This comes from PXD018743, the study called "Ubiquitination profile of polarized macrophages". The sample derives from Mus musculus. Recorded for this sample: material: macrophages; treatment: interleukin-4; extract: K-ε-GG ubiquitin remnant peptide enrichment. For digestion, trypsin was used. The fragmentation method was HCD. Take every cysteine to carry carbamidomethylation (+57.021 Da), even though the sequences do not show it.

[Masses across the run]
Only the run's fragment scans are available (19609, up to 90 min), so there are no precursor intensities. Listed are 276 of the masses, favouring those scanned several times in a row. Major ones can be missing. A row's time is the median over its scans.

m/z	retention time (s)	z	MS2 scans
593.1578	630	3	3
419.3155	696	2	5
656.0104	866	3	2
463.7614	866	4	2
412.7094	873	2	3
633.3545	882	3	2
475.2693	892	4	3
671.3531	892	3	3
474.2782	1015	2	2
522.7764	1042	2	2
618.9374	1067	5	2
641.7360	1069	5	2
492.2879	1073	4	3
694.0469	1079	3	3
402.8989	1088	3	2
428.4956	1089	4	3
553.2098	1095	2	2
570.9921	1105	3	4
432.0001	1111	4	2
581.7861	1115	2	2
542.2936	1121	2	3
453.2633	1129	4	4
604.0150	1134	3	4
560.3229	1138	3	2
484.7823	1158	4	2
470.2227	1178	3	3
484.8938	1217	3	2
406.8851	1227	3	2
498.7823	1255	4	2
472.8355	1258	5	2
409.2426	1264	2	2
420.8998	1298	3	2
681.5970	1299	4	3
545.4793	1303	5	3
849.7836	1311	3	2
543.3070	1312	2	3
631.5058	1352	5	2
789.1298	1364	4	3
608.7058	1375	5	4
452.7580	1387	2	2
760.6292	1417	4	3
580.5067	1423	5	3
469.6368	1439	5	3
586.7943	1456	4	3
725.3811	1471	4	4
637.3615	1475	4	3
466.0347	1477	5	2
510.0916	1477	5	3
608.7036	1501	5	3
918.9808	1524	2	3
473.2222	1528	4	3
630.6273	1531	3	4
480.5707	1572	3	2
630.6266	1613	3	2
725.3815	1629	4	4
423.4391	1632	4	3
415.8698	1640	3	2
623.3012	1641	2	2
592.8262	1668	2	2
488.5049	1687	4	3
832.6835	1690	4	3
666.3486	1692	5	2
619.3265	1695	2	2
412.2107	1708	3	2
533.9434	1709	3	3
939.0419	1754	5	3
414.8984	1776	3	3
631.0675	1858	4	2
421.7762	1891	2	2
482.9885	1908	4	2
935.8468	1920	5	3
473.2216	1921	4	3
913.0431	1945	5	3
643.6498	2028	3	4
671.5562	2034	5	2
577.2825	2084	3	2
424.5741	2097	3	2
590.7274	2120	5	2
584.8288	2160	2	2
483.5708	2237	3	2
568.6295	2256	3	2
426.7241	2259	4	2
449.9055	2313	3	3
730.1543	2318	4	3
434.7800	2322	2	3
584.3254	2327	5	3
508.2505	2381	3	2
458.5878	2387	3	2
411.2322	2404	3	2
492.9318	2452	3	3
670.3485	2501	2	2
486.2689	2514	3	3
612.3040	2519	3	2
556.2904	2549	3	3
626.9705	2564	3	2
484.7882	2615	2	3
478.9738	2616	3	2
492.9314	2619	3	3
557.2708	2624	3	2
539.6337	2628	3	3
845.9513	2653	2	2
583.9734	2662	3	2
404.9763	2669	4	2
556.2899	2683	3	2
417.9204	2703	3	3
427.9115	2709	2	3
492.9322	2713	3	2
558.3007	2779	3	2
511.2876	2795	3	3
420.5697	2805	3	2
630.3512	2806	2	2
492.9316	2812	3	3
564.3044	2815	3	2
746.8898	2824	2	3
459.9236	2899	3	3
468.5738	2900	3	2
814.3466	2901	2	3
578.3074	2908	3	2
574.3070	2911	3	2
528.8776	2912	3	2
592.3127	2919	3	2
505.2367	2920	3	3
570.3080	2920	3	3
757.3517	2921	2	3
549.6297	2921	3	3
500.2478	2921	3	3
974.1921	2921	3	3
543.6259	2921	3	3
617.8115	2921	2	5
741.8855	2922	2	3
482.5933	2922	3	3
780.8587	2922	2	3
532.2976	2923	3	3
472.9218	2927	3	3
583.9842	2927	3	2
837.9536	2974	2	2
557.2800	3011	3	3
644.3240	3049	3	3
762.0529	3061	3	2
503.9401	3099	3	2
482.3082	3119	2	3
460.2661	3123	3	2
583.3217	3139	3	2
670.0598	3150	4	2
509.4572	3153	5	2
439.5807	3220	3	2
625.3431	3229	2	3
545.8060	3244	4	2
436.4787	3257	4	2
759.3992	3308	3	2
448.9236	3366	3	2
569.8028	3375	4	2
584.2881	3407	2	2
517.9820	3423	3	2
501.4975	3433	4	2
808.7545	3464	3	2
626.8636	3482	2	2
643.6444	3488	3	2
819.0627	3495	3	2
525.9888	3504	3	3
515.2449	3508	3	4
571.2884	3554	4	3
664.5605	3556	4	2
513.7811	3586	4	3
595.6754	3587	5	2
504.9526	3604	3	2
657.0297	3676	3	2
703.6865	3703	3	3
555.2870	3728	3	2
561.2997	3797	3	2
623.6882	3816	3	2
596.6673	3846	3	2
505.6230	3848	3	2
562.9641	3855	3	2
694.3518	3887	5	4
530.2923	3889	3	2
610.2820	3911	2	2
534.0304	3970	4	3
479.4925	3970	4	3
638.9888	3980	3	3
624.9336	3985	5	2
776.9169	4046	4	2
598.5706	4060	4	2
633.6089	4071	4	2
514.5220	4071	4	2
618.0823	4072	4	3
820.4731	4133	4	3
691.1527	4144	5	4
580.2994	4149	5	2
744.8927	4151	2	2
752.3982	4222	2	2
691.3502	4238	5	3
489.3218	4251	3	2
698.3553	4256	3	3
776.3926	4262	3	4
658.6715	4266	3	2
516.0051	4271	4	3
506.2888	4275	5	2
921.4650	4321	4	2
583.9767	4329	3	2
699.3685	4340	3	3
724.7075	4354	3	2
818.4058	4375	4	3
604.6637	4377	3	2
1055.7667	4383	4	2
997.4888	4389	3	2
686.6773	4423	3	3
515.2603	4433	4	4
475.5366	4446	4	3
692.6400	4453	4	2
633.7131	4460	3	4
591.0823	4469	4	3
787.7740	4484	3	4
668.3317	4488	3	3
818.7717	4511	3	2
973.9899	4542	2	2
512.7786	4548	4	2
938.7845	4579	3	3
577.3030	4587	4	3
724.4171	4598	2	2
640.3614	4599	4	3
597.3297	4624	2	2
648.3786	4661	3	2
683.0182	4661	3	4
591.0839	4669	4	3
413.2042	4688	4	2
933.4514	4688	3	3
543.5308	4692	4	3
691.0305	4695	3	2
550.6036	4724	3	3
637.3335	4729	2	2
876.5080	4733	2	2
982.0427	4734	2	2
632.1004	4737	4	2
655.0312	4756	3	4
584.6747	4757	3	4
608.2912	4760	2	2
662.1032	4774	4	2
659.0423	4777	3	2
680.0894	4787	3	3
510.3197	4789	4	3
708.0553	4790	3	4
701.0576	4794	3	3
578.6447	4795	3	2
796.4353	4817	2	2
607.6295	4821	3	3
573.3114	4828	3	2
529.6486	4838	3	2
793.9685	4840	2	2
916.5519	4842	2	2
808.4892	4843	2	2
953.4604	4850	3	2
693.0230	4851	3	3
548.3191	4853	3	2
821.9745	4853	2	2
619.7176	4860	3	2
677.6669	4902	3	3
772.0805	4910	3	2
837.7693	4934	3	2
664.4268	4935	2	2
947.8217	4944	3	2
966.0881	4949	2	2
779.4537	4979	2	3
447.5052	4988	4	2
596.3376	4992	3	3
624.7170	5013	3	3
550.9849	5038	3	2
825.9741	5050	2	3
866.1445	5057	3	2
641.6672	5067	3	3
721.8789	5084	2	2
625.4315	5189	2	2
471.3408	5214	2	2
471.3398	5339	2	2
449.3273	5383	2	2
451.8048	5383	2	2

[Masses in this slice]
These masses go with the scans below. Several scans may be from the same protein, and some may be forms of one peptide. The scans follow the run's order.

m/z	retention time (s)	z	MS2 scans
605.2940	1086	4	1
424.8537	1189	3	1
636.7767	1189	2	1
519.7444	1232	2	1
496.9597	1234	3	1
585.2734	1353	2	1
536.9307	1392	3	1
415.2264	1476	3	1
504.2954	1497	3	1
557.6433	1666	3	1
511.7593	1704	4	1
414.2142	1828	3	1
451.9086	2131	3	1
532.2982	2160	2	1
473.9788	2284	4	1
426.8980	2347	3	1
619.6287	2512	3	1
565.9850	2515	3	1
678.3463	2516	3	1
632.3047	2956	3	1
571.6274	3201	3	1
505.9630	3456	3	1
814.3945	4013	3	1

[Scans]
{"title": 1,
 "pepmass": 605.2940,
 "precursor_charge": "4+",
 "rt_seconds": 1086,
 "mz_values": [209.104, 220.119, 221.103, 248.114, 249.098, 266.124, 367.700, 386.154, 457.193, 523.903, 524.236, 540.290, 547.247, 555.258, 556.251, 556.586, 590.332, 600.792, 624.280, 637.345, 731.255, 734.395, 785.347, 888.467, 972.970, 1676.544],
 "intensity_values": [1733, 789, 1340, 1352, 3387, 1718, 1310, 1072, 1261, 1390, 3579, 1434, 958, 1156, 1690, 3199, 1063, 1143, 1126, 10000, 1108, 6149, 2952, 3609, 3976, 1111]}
Ions assigned: none made
Peptide call: none found

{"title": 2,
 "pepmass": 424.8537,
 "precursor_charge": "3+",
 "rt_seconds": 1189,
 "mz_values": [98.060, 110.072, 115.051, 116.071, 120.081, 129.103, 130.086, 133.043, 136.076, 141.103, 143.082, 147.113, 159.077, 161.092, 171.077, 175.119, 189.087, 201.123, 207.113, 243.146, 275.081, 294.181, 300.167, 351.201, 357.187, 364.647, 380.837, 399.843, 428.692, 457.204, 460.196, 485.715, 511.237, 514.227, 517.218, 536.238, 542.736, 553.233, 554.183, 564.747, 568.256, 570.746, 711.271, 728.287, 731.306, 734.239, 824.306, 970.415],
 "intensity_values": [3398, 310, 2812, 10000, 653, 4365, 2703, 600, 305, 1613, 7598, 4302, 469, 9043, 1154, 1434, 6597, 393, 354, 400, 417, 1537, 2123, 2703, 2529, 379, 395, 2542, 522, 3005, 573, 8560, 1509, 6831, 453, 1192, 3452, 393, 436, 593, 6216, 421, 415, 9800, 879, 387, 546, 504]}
Ions assigned: y1 +K at 147.113 | y2 +F at 294.181 | y3 +G at 351.201 | y4 +C at 511.237 | y5 +G at 568.256 | y6 +C at 728.287 | y6²⁺ at 364.647 | y7 +K(gg) at 970.415 | y7²⁺ at 485.715 | y8²⁺ +G at 514.227 | y9²⁺ +G at 542.736 | b2 +ST at 189.087 | y1-H2O at 129.103 | y1-NH3 at 130.086 | b2-H2O at 171.077 | a2 at 161.092 | internal-GG at 115.051 | internal-TG at 159.077 | internal-GCG at 275.081 | internal-GK(gg) at 300.167 | internal-GGK(gg) at 357.187 | internal-GK(gg)C at 460.196 | internal-GGK(gg)C at 517.218 | imm F at 120.081 | imm C(cam) at 133.043
Peptide call: STGGK(gg)CGCGFK - 0.99
From: Deubiquitinating protein VCPIP1 (Vcpip1, Q8CDG3)

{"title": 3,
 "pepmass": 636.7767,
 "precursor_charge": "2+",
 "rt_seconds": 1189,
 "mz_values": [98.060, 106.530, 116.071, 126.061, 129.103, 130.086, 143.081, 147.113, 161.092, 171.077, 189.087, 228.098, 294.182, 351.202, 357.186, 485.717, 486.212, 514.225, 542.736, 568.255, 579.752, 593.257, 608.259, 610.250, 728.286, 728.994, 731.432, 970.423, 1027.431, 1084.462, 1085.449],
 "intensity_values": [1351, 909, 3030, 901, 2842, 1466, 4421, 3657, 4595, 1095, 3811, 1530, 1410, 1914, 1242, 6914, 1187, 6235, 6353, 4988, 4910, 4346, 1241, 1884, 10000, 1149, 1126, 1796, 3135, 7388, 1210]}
Same neutral mass as scan 2, in a different charge state and at about the same time. The peaks in common include that scan's y2, y3, y5, y6, y7, y7²⁺, y8²⁺ and y9²⁺.
Ions assigned: y1 +K at 147.113 | y2 +F at 294.182 | y3 +G at 351.202 | y5 +GC at 568.255 | y6 +C at 728.286 | y7 +K(gg) at 970.423 | y7²⁺ at 485.717 | y8²⁺ +G at 514.225 | y9 +G at 1084.462 | y9²⁺ at 542.736 | y10²⁺ +T at 593.257 | b2 +ST at 189.087 | y1-H2O at 129.103 | y1-NH3 at 130.086 | b2-H2O at 171.077 | b3-H2O at 228.098 | a2 at 161.092 | internal-GGK(gg) at 357.186
Peptide call: STGGK(gg)CGCGFK - 0.99
From: Deubiquitinating protein VCPIP1 (Vcpip1, Q8CDG3)

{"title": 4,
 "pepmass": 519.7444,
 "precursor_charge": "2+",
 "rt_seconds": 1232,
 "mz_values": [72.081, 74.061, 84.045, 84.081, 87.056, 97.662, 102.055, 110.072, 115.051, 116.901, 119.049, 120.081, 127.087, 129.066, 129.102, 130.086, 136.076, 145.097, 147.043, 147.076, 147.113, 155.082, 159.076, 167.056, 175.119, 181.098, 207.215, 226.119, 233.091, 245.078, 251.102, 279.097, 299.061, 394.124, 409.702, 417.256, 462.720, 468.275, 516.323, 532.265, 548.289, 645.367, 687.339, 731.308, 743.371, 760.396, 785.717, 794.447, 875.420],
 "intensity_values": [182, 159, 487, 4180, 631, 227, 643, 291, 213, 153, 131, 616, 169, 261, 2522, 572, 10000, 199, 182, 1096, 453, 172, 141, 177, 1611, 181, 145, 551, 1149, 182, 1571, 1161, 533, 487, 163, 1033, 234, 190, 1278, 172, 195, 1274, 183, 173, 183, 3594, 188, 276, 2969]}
Ions assigned: y1 +R at 175.119 | y2 +K(gg) at 417.256 | y3 +V at 516.323 | y4 +E at 645.367 | y5 +D at 760.396 | y6 +D at 875.420 | b2 +YD at 279.097 | b3 +D at 394.124 | y5-NH3 at 743.371 | a2 at 251.102 | internal-DE at 245.078 | imm V at 72.081 | imm E-H2O at 84.045 | imm E at 102.055 | imm Y at 136.076
Peptide call: YDDEVK(gg)R - 0.99
From: NADH dehydrogenase [ubiquinone] iron-sulfur protein 3, mitochondrial (Ndufs3, Q9DCT2)

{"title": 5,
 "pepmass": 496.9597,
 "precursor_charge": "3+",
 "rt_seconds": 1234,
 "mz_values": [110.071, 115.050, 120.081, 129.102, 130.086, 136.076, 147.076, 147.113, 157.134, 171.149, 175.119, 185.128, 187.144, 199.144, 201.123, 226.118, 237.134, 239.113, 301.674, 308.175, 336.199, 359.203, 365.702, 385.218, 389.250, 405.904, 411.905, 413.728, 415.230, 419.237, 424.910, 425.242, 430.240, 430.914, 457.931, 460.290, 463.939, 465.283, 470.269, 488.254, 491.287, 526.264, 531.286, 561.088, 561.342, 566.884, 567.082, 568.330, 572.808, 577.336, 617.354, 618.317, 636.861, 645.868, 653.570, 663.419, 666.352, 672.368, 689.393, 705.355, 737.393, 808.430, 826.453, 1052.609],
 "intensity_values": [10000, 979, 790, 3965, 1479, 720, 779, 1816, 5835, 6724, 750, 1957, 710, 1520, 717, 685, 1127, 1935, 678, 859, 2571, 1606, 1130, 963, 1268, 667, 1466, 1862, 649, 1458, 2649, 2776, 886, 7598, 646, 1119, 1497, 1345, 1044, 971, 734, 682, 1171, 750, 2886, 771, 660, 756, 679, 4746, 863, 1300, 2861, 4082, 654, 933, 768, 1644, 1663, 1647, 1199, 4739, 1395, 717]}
Ions assigned: y1 +K at 147.113 | y2 +K(gg) at 389.250 | y3 +A at 460.290 | y4 +T at 561.342 | y5 +Q at 689.393 | y6 +H at 826.453 | y6²⁺ at 413.728 | y7²⁺ +L at 470.269 | y8 +I at 1052.609 | y9²⁺ +T at 577.336 | y10²⁺ +H at 645.868 | y10³⁺ at 430.914 | y11³⁺ +V at 463.939 | b2 +VV at 199.144 | b3 +H at 336.199 | b6 +TIL at 663.419 | y1-H2O at 129.102 | y1-NH3 at 130.086 | y5-NH3 at 672.368 | y6-H2O at 808.430 | y9-H2O²⁺ at 568.330 | y10-H2O²⁺ at 636.861 | b4-H2O at 419.237 | a2 at 171.149 | precursor-NH3³⁺ at 491.287 | internal-VH at 237.134 | internal-HT at 239.113 | internal-TAK(gg) at 415.230 | internal-HTIL at 465.283 | imm H at 110.071
Peptide call: VVHTILHQTAK(gg)K - 0.99
From: Deubiquitinating protein VCPIP1 (Vcpip1, Q8CDG3)

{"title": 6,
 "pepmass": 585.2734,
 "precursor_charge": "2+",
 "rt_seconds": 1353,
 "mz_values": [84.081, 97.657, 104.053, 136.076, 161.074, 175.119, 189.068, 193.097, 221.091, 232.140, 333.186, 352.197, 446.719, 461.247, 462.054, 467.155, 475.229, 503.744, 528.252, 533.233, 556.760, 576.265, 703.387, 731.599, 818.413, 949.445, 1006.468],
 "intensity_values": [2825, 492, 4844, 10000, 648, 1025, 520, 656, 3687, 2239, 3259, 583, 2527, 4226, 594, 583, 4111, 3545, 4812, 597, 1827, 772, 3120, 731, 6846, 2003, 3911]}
Ions assigned: y1 +R at 175.119 | y2 +G at 232.140 | y3 +T at 333.186 | y4 +Q at 461.247 | y5 +K(gg) at 703.387 | y5²⁺ at 352.197 | y6 +D at 818.413 | y7 +M at 949.445 | y7²⁺ at 475.229 | y8 +G at 1006.468 | y8²⁺ at 503.744 | b2 +YG at 221.091 | b4 +MD at 467.155 | a2 at 193.097 | precursor-H2O²⁺ at 576.265 | internal-GM-CO at 161.074 | internal-GM at 189.068 | imm M at 104.053 | imm Y at 136.076
Peptide call: YGMDK(gg)QTGR - 0.99
From: Deubiquitinating protein VCPIP1 (Vcpip1, Q8CDG3)

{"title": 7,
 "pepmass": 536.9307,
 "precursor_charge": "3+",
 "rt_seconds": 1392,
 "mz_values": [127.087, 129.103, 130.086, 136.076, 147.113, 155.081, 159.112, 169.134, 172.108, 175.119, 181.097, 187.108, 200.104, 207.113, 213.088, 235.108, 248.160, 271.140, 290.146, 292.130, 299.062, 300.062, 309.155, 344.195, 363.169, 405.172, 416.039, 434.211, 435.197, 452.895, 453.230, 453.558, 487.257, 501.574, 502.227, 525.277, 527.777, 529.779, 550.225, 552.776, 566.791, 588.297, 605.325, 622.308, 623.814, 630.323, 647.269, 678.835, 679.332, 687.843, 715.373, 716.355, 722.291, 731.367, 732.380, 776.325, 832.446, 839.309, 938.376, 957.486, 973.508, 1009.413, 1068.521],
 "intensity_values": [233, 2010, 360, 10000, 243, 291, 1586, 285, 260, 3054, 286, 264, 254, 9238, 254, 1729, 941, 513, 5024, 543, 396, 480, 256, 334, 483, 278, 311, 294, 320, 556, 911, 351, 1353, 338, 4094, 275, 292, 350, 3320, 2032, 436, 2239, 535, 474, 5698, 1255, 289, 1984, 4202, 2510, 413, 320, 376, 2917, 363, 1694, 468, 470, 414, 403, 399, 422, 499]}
Ions assigned: y1 +R at 175.119 | y2 +D at 290.146 | y3 +D at 405.172 | y4 +P at 502.227 | y5 +K at 630.323 | y6 +T at 731.367 | y7 +K(gg) at 973.508 | y7²⁺ at 487.257 | y8²⁺ +M at 552.776 | y9²⁺ +A at 588.297 | y10²⁺ +A at 623.814 | y11²⁺ +Q at 687.843 | b2 +AY at 235.108 | b3 +Q at 363.169 | y11-H2O²⁺ at 678.835 | y11-NH3²⁺ at 679.332 | a2 at 207.113 | internal-QA-CO at 172.108 | internal-QA at 200.104 | internal-PD at 213.088 | internal-QAA at 271.140 | internal-YQ at 292.130 | internal-K(gg)T at 344.195 | imm Y at 136.076
Peptide call: AYQAAMK(gg)TKPDDR - 0.99
From: Cyclin-T1 (Ccnt1, Q9QWV9)

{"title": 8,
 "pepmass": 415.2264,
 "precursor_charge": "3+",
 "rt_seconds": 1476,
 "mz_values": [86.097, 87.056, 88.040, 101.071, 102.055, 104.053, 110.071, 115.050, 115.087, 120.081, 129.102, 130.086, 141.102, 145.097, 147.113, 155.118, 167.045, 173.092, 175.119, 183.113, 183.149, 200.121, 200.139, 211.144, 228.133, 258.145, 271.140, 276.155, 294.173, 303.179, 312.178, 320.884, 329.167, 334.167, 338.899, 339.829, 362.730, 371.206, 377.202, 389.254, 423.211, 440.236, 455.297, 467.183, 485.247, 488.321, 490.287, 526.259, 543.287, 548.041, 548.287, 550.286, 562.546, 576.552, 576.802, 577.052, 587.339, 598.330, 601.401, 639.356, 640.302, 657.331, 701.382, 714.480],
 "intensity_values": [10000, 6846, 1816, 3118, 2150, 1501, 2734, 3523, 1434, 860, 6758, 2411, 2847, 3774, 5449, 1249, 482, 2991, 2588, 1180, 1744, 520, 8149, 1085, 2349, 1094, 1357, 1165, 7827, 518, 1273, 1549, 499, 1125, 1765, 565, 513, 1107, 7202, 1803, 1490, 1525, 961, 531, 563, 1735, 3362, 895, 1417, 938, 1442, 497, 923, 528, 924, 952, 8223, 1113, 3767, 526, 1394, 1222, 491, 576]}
Ions assigned: y1 +K at 147.113 | y2 +E at 276.155 | y3 +T at 377.202 | y4 +L at 490.287 | y5 +P at 587.339 | y5²⁺ at 294.173 | y6 +N at 701.382 | b2 +TA at 173.092 | b4 +K(gg)Q at 543.287 | b5 +N at 657.331 | b5²⁺ at 329.167 | y1-H2O at 129.102 | y1-NH3 at 130.086 | y2-H2O at 258.145 | b4-NH3 at 526.259 | b5-NH3 at 640.302 | a2 at 145.097 | internal-PL-CO at 183.149 | internal-PL at 211.144 | internal-K(gg)Q at 371.206 | internal-K(gg)QN at 485.247 | imm L/I at 86.097 | imm N at 87.056 | imm Q at 101.071 | imm E at 102.055
Peptide call: TAK(gg)QNPLTEK - 0.99
From: G-protein coupled receptor 183 (Gpr183, Q3U6B2)

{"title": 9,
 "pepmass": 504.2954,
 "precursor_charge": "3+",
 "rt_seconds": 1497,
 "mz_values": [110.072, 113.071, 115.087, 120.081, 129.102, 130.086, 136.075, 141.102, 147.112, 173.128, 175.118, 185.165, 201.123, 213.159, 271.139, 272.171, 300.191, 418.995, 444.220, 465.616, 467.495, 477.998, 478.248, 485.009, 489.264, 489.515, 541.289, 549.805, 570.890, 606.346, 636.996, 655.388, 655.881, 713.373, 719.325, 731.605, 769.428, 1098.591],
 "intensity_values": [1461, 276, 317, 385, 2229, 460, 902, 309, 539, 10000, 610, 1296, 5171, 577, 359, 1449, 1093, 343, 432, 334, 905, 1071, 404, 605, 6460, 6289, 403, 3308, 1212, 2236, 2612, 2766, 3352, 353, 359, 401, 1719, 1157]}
Ions assigned: y1 +R at 175.118 | y2 +P at 272.171 | y6 at 655.388 | y7 +N at 769.428 | y9 +SK(gg) at 1098.591 | y9²⁺ at 549.805 | y10²⁺ +I at 606.346 | y11²⁺ +V at 655.881 | b2 +TV at 201.123 | b3 +V at 300.191 | y9-NH3²⁺ at 541.289 | a2 at 173.128 | internal-VI-CO at 185.165 | internal-VI at 213.159 | internal-SK(gg)N at 444.220
Peptide call: TVVISK(gg)NPSAKPR - 0.95
From: Nischarin (Nisch, Q80TM9)

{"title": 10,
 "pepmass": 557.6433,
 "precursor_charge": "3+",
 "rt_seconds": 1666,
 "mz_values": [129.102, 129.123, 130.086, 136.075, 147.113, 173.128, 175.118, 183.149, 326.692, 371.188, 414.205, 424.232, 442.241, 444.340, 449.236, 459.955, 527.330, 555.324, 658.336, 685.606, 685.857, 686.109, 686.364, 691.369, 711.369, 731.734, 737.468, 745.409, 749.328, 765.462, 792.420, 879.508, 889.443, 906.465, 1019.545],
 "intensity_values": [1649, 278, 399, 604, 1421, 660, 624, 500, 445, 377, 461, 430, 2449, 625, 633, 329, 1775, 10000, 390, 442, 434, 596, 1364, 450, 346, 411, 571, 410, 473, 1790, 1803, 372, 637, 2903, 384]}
Ions assigned: y1 +K at 147.113 | y4 +NST at 449.236 | y5 +K(gg) at 691.369 | y6 +T at 792.420 | y7 +N at 906.465 | y8 +L at 1019.545 | b4 at 442.241 | b5 +L at 555.324 | b6²⁺ +P at 326.692 | b7 +L at 765.462 | b8 +N at 879.508 | y1-H2O at 129.102 | y1-NH3 at 130.086 | y7-NH3 at 889.443 | b4-H2O at 424.232 | a5 at 527.330 | a7 at 737.468
Peptide call: RPTSLPLNTK(gg)NSTK - 0.99
From: Bone morphogenetic protein receptor type-2 (Bmpr2, O35607)

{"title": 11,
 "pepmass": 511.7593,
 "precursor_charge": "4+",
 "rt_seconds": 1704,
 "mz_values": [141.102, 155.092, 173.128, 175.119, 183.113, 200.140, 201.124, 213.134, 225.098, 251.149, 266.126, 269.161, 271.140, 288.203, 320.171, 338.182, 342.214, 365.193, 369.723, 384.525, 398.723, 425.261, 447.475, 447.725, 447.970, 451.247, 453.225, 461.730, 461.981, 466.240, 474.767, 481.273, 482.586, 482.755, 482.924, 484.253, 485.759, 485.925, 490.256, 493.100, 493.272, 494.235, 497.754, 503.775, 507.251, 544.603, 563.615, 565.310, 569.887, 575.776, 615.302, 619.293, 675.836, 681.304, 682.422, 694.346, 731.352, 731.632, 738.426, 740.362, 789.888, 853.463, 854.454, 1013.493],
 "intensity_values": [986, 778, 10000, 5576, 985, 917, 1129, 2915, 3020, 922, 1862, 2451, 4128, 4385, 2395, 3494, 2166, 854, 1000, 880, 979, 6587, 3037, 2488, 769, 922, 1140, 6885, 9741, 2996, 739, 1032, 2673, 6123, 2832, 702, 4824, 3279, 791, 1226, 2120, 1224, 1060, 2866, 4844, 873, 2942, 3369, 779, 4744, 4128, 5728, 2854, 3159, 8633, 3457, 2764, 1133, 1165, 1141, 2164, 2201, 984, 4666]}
Ions assigned: y1 +R at 175.119 | y2 +I at 288.203 | y3 +H at 425.261 | y3²⁺ at 213.134 | y5 +AK(gg) at 738.426 | y5²⁺ at 369.723 | y6 +D at 853.463 | y7 +C at 1013.493 | y7²⁺ at 507.251 | y8²⁺ +H at 575.776 | y9²⁺ +S at 619.293 | y10²⁺ +I at 675.836 | y11²⁺ +E at 740.362 | y12²⁺ +V at 789.888 | y14³⁺ +HQ at 615.302 | y14⁴⁺ at 461.730 | b2 +SL at 201.124 | b3 +H at 338.182 | b4 +Q at 466.240 | b5 +V at 565.310 | b6 +E at 694.346 | y11-H2O²⁺ at 731.352 | b2-H2O at 183.113 | b3-H2O at 320.171 | a2 at 173.128 | internal-SH at 225.098 | internal-LH at 251.149 | internal-HQ at 266.126 | internal-HQV at 365.193 | internal-HQVE at 494.235 | y14⁴⁺ M+1 at 461.981
Peptide call: SLHQVEISHCDAK(gg)HIR - 0.99
From: Nischarin (Nisch, Q80TM9)

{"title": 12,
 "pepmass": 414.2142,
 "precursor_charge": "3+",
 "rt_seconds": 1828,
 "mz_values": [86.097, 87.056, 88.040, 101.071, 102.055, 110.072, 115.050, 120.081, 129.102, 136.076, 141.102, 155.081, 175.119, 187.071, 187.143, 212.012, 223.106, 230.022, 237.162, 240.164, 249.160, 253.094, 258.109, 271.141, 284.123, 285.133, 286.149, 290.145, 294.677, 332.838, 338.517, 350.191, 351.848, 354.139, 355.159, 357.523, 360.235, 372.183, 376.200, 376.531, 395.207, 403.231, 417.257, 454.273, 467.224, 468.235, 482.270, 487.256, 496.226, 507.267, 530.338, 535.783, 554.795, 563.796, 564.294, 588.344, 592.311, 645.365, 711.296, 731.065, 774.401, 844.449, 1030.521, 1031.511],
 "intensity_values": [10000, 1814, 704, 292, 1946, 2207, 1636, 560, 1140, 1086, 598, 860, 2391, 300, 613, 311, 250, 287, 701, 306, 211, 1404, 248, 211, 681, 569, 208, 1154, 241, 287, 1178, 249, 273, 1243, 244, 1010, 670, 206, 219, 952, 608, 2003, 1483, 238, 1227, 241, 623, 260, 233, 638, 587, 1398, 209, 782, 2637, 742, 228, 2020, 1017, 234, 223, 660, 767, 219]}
Ions assigned: y1 +R at 175.119 | y2 +K(gg) at 417.257 | y3 +I at 530.338 | y4 +D at 645.365 | y5 +E at 774.401 | b2 +HD at 253.094 | b3 +T at 354.139 | b4 +L at 467.224 | b6 +ED at 711.296 | imm L/I at 86.097 | imm D at 88.040 | imm E at 102.055 | imm H at 110.072
Peptide call: HDTLEDIK(gg)R - 0.99
From: Deubiquitinating protein VCPIP1 (Vcpip1, Q8CDG3)

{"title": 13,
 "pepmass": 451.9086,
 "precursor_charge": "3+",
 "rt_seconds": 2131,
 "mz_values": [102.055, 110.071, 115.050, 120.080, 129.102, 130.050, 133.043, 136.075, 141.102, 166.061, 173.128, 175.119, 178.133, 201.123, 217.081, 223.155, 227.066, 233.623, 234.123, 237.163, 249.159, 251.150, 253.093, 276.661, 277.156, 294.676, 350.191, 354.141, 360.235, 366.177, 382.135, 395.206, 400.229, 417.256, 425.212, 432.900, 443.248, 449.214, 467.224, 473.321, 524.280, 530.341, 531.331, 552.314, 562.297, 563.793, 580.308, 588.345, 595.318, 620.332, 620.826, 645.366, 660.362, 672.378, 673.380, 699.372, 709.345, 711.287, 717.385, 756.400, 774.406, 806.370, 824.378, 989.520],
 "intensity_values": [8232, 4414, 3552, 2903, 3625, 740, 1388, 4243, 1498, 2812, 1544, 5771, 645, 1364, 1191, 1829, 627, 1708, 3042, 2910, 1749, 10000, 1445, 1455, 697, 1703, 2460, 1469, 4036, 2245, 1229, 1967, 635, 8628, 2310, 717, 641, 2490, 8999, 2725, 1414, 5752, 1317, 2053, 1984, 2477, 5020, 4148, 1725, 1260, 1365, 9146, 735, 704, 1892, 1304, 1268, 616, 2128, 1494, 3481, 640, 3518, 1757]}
Relative to scan 12, this peptide measures about 113.08 Da heavier. Recurring here: scan 12's y1, y2, y3, y4 and y5. Moved by the same mass: that scan's b2 to 366.177 (b3 here), b3 to 467.224 (b4 here), b4 to 580.308 (b5 here), b6 to 824.378 (b7 here).
Ions assigned: y1 +R at 175.119 | y2 +K(gg) at 417.256 | y3 +I at 530.341 | y4 +D at 645.366 | y5 +E at 774.406 | b2 +LH at 251.150 | b3 +D at 366.177 | b4 +T at 467.224 | b5 +L at 580.308 | b6 +E at 709.345 | b7 +D at 824.378 | y2-NH3 at 400.229 | y5-H2O at 756.400 | b4-H2O at 449.214 | b5-H2O at 562.297 | b7-H2O at 806.370 | a2 at 223.155 | a5 at 552.314 | internal-DT at 217.081 | internal-HD at 253.093 | internal-HDT at 354.141 | imm E at 102.055 | imm H at 110.071
Peptide call: LHDTLEDIK(gg)R - 0.99
From: Deubiquitinating protein VCPIP1 (Vcpip1, Q8CDG3)

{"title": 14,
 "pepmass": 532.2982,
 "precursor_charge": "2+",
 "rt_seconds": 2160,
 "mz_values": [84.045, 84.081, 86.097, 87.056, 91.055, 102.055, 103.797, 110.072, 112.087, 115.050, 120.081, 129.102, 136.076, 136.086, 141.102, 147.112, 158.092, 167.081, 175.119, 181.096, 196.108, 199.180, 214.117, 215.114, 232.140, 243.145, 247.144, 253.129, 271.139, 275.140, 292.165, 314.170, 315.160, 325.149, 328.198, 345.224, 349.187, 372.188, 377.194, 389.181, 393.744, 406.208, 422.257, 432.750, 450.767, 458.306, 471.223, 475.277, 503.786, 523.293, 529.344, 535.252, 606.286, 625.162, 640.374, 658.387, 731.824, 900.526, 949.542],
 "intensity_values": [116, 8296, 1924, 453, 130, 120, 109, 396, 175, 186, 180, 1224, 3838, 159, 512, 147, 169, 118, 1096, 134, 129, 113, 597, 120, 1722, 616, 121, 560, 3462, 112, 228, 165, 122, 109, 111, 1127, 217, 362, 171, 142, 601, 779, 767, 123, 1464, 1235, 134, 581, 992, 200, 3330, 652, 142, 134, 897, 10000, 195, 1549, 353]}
Ions assigned: y1 +R at 175.119 | y2 +G at 232.140 | y3 +L at 345.224 | y4 +L at 458.306 | y5 +A at 529.344 | y6 +E at 658.387 | y7 +K(gg) at 900.526 | y7²⁺ at 450.767 | b2 +YK(gg) at 406.208 | b3 +E at 535.252 | b4 +A at 606.286 | y1-NH3 at 158.092 | y2-NH3 at 215.114 | y3-NH3 at 328.198 | y6-H2O at 640.374 | b2-NH3 at 389.181 | precursor-H2O²⁺ at 523.293 | internal-EAL at 314.170 | internal-K(gg)E at 372.188 | imm E-H2O at 84.045 | imm L/I at 86.097 | imm E at 102.055 | imm R-NH3 at 112.087 | imm Y at 136.076
Peptide call: YK(gg)EALLGR - 0.99
From: Rho GDP-dissociation inhibitor 1 (Arhgdia, Q99PT1)

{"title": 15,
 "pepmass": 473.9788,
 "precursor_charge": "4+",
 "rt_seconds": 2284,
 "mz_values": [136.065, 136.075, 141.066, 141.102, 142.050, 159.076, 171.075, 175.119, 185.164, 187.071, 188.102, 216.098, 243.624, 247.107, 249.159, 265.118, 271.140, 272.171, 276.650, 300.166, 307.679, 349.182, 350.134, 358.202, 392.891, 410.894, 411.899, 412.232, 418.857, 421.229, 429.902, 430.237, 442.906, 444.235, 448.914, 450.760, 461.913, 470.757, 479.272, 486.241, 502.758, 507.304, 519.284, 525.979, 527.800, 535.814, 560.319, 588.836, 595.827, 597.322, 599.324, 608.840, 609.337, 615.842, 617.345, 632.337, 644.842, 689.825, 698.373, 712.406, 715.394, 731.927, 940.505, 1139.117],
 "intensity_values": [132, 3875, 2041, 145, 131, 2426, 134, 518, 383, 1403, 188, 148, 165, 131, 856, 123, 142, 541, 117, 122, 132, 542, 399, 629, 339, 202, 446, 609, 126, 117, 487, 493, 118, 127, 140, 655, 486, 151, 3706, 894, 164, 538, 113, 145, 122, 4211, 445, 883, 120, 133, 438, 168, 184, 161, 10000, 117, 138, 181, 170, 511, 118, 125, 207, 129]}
Ions assigned: y1 +R at 175.119 | y3 +SS at 349.182 | y4 +H at 486.241 | y4²⁺ at 243.624 | y5 +I at 599.324 | y5²⁺ at 300.166 | y6 +L at 712.406 | y7²⁺ +E at 421.229 | y8²⁺ +Y at 502.758 | y11²⁺ +MEN at 689.825 | b2 +NT at 216.098 | a2 at 188.102 | imm Y at 136.075
Peptide call: NTGK(gg)MENYELIHSSR - 0.99
From: Nischarin (Nisch, Q80TM9)

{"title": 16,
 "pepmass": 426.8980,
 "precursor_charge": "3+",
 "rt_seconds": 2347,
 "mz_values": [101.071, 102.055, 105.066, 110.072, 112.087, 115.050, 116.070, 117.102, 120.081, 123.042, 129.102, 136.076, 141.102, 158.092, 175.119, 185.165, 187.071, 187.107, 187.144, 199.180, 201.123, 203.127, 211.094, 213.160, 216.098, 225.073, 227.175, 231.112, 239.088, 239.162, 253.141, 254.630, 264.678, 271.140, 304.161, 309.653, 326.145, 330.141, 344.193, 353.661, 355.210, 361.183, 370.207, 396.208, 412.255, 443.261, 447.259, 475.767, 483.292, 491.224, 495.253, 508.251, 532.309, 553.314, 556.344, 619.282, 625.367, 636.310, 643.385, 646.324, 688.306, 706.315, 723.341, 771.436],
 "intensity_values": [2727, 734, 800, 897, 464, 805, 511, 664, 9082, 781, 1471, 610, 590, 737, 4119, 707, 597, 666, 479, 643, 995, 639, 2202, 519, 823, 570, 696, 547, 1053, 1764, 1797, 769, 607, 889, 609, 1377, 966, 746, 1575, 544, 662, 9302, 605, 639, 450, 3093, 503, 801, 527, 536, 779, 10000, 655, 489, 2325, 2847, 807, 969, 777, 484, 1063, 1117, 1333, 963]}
Ions assigned: y1 +R at 175.119 | y2 +E at 304.161 | y3 +G at 361.183 | y4 +F at 508.251 | y4²⁺ at 254.630 | y5 +Q at 636.310 | y6 +S at 723.341 | b2 +TK(gg) at 344.193 | b3 +V at 443.261 | b4 +L at 556.344 | b6 +SQ at 771.436 | y1-NH3 at 158.092 | y4-NH3 at 491.224 | y5-NH3 at 619.282 | y5-H2O²⁺ at 309.653 | y6-NH3 at 706.315 | y6-NH3²⁺ at 353.661 | b5-H2O at 625.367 | internal-VL-CO at 185.165 | internal-GE at 187.071 | internal-LS at 201.123 | internal-VL at 213.160 | internal-SQ at 216.098 | imm Q at 101.071 | imm E at 102.055 | imm R-NH3 at 112.087 | imm F at 120.081
Peptide call: TK(gg)VLSQFGER - 0.99
From: Nischarin (Nisch, Q80TM9)

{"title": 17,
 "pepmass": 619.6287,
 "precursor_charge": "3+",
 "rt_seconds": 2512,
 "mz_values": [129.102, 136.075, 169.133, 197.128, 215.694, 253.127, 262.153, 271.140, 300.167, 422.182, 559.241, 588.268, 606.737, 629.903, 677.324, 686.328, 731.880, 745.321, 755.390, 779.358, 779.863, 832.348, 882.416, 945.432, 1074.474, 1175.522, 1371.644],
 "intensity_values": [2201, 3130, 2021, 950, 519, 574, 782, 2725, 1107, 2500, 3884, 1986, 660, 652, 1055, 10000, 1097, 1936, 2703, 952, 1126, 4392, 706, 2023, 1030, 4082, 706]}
Ions assigned: y3 +SCR at 422.182 | y4 +H at 559.241 | y5 +W at 745.321 | y6 +S at 832.348 | y7 +L at 945.432 | y8 +E at 1074.474 | y9 +T at 1175.522 | y9²⁺ at 588.268 | y11 +PV at 1371.644 | y11²⁺ at 686.328 | y13²⁺ +GE at 779.358 | b2 +GK(gg) at 300.167 | y11-H2O²⁺ at 677.324 | internal-PV-CO at 169.133 | internal-PV at 197.128 | y13²⁺ M+1 at 779.863
Peptide call: GK(gg)GEPVTELSWHSCR - 0.99
From: STAGA complex 65 subunit gamma (Supt7l, Q9CZV5)

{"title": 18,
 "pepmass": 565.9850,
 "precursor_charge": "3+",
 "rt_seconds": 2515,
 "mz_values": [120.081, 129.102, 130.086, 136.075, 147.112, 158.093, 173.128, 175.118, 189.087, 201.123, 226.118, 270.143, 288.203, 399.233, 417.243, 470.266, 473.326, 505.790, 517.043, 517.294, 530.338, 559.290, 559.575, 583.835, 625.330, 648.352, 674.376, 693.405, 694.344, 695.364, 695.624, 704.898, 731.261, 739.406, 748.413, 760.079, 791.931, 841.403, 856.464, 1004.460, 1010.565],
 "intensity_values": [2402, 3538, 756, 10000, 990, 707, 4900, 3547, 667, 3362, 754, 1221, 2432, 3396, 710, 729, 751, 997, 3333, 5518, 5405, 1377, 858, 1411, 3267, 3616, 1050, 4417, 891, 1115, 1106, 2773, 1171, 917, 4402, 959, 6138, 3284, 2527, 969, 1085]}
Ions assigned: y1 +K at 147.112 | y4 +GNV at 417.243 | y8 at 1010.565 | y8²⁺ at 505.790 | y10²⁺ +GV at 583.835 | y11²⁺ +E at 648.352 | y12²⁺ +L at 704.898 | y12³⁺ at 470.266 | y13²⁺ +S at 748.413 | y14²⁺ +S at 791.931 | b2 +LS at 201.123 | y1-H2O at 129.102 | y1-NH3 at 130.086 | y4-H2O at 399.233 | y13-H2O²⁺ at 739.406 | b3-H2O at 270.143 | a2 at 173.128
Peptide call: LSSLEGVHTK(gg)LGNVK - 0.99
From: Nischarin (Nisch, Q80TM9)

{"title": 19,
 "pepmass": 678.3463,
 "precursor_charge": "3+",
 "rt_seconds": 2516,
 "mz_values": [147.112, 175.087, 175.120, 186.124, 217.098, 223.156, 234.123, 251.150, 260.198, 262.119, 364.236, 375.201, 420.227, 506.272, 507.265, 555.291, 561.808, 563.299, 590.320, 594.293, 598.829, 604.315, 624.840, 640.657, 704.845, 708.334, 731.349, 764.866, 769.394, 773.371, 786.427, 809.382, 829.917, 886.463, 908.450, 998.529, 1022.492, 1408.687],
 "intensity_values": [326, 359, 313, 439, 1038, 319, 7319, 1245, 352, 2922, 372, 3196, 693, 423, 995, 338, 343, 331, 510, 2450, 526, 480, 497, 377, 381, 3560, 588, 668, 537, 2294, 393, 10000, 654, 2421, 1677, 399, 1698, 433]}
Ions assigned: y1 +K at 147.112 | y2 +L at 260.198 | y3 +C at 420.227 | y4 +S at 507.265 | y5 +S at 594.293 | y6 +N at 708.334 | y7 +T at 809.382 | y8 +V at 908.450 | y9 +N at 1022.492 | y12 +GSK(gg) at 1408.687 | y12²⁺ at 704.845 | y13²⁺ +H at 773.371 | y14²⁺ +L at 829.917 | y15²⁺ +L at 886.463 | b2 +NF at 262.119 | b3 +L at 375.201 | b7 at 769.394 | b8²⁺ +K(gg) at 506.272 | b9²⁺ +N at 563.299 | y13-NH3²⁺ at 764.866 | b10-NH3²⁺ at 604.315 | a2 at 234.123 | internal-LH-CO at 223.156 | internal-LH at 251.150 | internal-LLH at 364.236
Peptide call: NFLLHGSK(gg)NVTNSSCLK - 0.99
From: WD repeat and SOCS box-containing protein 1 (Wsb1, O54927)

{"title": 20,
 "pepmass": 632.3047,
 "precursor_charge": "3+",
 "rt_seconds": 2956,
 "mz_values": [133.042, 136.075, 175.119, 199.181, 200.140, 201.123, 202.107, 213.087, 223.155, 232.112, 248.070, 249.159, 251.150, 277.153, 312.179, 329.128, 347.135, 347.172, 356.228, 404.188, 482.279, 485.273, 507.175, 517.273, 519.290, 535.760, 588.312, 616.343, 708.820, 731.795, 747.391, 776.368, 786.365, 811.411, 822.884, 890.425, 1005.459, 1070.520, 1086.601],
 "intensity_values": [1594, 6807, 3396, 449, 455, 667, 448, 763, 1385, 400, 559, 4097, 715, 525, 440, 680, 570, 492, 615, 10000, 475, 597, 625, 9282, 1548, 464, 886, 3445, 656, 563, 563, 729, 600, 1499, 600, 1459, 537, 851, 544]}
Ions assigned: y1 +R at 175.119 | y3 +GD at 347.172 | y4 +G at 404.188 | y5 +I at 517.273 | y6 +V at 616.343 | y7 +C at 776.368 | y9 +GG at 890.425 | y10 +D at 1005.459 | b2 +YI at 277.153 | b3 +K(gg) at 519.290 | a2 at 249.159 | internal-IK(gg) at 356.228 | internal-K(gg)LE at 485.273 | imm C(cam) at 133.042 | imm Y at 136.075
Peptide call: YIK(gg)LEEDGGCVIGGDR - 0.99
From: Deubiquitinating protein VCPIP1 (Vcpip1, Q8CDG3)

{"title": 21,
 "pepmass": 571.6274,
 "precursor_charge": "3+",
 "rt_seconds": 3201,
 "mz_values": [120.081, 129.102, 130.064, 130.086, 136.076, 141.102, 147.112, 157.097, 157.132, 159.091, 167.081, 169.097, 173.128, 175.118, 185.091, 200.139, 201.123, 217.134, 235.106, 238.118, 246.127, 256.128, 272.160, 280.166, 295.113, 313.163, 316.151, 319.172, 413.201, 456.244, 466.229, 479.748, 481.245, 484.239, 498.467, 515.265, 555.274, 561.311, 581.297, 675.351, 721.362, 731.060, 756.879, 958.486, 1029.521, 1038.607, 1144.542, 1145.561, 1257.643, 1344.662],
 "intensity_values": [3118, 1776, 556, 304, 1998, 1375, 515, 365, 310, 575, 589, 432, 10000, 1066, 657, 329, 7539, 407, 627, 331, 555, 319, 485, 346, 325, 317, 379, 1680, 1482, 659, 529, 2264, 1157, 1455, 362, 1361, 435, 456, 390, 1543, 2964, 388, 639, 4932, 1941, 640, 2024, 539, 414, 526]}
Ions assigned: y1 +R at 175.118 | y3 +GS at 319.172 | y4 +K(gg) at 561.311 | y5 +N at 675.351 | y7 +PW at 958.486 | y7²⁺ at 479.748 | y8 +A at 1029.521 | y8²⁺ at 515.265 | y9 +D at 1144.542 | y11 +SL at 1344.662 | y12²⁺ +P at 721.362 | y12³⁺ at 481.245 | y13²⁺ +A at 756.879 | b2 +SL at 201.123 | b3 +A at 272.160 | b5 +PS at 456.244 | a2 at 173.128 | internal-AP-CO at 141.102 | internal-PS-CO at 157.097 | internal-PS-H2O at 167.081 | internal-AP at 169.097 | internal-PS at 185.091 | internal-APS-H2O at 238.118 | internal-APS at 256.128 | internal-SLD at 316.151 | internal-PSLD at 413.201 | internal-PSLDA at 484.239 | imm W at 159.091
Peptide call: SLAPSLDAPWNK(gg)GSR - 0.99
From: Disrupted in schizophrenia 1 homolog (Disc1, Q811T9)

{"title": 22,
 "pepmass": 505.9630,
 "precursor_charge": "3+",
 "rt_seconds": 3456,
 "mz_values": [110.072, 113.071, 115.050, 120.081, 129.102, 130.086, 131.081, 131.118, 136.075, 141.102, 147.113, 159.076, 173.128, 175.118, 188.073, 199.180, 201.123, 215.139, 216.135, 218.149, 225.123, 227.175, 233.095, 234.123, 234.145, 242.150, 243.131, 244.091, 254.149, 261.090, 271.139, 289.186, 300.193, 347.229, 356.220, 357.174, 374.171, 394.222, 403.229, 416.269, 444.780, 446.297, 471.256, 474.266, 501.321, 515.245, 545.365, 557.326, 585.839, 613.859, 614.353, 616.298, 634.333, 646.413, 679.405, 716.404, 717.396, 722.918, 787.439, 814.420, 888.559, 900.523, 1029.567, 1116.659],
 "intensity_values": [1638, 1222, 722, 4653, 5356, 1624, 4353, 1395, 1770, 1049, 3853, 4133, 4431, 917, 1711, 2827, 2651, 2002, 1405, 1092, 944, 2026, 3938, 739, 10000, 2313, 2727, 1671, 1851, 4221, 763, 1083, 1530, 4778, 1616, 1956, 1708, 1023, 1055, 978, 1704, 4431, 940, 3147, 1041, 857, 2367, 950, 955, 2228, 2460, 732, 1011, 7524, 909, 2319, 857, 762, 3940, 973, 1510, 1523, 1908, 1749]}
Ions assigned: y1 +K at 147.113 | y2 +S at 234.145 | y3 +I at 347.229 | y4 +V at 446.297 | y5 +V at 545.365 | y6 +T at 646.413 | y7²⁺ +K(gg) at 444.780 | y8²⁺ +L at 501.321 | y9 +D at 1116.659 | y11²⁺ +LQ at 679.405 | y12²⁺ +S at 722.918 | b2 +AS at 159.076 | b5 +LQD at 515.245 | y1-H2O at 129.102 | y1-NH3 at 130.086 | y2-H2O at 216.135 | y4-NH3²⁺ at 215.139 | y10-H2O²⁺ at 613.859 | y10-NH3²⁺ at 614.353 | b3-H2O at 254.149 | a2 at 131.081 | internal-SL-CO at 173.128 | internal-SL at 201.123 | internal-LQ at 242.150 | internal-QD at 244.091 | internal-TVV at 300.193 | internal-LQD at 357.174 | internal-DLK(gg) at 471.256
Peptide call: ASLQDLK(gg)TVVISK - 0.99
From: Nischarin (Nisch, Q80TM9)

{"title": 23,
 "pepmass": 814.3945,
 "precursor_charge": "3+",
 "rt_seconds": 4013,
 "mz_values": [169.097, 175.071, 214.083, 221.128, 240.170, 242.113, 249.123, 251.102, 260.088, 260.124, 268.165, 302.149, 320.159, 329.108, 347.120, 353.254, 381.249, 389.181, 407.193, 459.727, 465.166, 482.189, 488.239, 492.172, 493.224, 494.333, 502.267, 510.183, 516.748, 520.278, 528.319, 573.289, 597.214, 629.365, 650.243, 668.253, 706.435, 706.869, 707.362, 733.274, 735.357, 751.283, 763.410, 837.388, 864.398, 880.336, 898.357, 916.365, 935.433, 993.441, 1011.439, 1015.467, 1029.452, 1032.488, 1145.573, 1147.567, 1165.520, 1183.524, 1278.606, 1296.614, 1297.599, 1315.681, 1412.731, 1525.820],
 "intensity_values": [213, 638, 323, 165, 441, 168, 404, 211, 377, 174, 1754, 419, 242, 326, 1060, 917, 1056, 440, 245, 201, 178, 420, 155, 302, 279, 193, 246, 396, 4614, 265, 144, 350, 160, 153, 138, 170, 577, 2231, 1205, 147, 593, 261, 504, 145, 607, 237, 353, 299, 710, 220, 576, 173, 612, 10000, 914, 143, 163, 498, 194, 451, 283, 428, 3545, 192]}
Ions assigned: y4 at 493.224 | y5 +K(gg) at 735.357 | y6 +E at 864.398 | y7 +A at 935.433 | y8 +P at 1032.488 | y8²⁺ at 516.748 | y9 +I at 1145.573 | y9²⁺ at 573.289 | y11 +GL at 1315.681 | y12 +P at 1412.731 | y12²⁺ at 706.869 | y13 +L at 1525.820 | y13²⁺ at 763.410 | b2 +SS at 175.071 | b4 +GD at 347.120 | b5 +Y at 510.183 | b6 +S at 597.214 | b7 +A at 668.253 | b9 +TF at 916.365 | b10 +L at 1029.452 | b12 +PG at 1183.524 | b13 +L at 1296.614 | y8-NH3 at 1015.467 | b3-H2O at 214.083 | b4-H2O at 329.108 | b5-H2O at 492.172 | b7-H2O at 650.243 | b8-H2O at 751.283 | b9-H2O at 898.357 | b10-H2O at 1011.439 | b12-H2O at 1165.520 | b13-H2O at 1278.606 | a5 at 482.189 | internal-PA at 169.097 | internal-TF-CO at 221.128 | internal-SAT-H2O at 242.113 | internal-TF at 249.123 | internal-YS at 251.102 | internal-SGD at 260.088 | internal-SAT at 260.124 | internal-LPG at 268.165 | internal-ATF-H2O at 302.149 | internal-ATF at 320.159 | internal-LPGL at 381.249 | internal-SATF at 407.193
Peptide call: SSGDYSATFLPGLIPAEK(gg)CTGR - 0.99
From: Deubiquitinating protein VCPIP1 (Vcpip1, Q8CDG3)

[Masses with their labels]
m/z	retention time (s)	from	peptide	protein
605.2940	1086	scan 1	unknown	-
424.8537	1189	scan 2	STGGK(gg)CGCGFK	Vcpip1
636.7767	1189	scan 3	STGGK(gg)CGCGFK	Vcpip1
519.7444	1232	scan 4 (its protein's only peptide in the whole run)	YDDEVK(gg)R	Ndufs3 (rests on one peptide)
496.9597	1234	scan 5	VVHTILHQTAK(gg)K	Vcpip1
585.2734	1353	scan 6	YGMDK(gg)QTGR	Vcpip1
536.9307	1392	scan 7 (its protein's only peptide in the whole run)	AYQAAMK(gg)TKPDDR	Ccnt1 (rests on one peptide)
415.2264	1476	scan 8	TAK(gg)QNPLTEK	Gpr183
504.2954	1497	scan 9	TVVISK(gg)NPSAKPR	Nisch
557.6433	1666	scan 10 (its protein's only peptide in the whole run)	RPTSLPLNTK(gg)NSTK	Bmpr2 (rests on one peptide)
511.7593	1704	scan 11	SLHQVEISHCDAK(gg)HIR	Nisch
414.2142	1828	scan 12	HDTLEDIK(gg)R	Vcpip1
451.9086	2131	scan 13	LHDTLEDIK(gg)R	Vcpip1
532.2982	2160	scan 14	YK(gg)EALLGR	Arhgdia
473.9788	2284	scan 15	NTGK(gg)MENYELIHSSR	Nisch
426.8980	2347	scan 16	TK(gg)VLSQFGER	Nisch
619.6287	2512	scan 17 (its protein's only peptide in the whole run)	GK(gg)GEPVTELSWHSCR	Supt7l (rests on one peptide)
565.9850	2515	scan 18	LSSLEGVHTK(gg)LGNVK	Nisch
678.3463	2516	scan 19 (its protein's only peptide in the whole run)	NFLLHGSK(gg)NVTNSSCLK	Wsb1 (rests on one peptide)
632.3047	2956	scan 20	YIK(gg)LEEDGGCVIGGDR	Vcpip1
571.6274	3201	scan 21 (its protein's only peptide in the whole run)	SLAPSLDAPWNK(gg)GSR	Disc1 (rests on one peptide)
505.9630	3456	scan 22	ASLQDLK(gg)TVVISK	Nisch
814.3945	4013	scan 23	SSGDYSATFLPGLIPAEK(gg)CTGR	Vcpip1

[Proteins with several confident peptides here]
- Scans 2, 3, 5, 6, 12, 13, 20 and 23: 7 peptides of Deubiquitinating protein VCPIP1 (Vcpip1, Q8CDG3). These scans cover residues 136-144, 190-199, 313-334, 387-402, 566-576 and 646-657 of its 1220 residues.
- Scans 9, 11, 15, 16, 18 and 22: 6 peptides of Nischarin (Nisch, Q80TM9). These scans cover residues 219-234, 346-360, 424-433, 1003-1022 and 1389-1403 of its 1593 residues.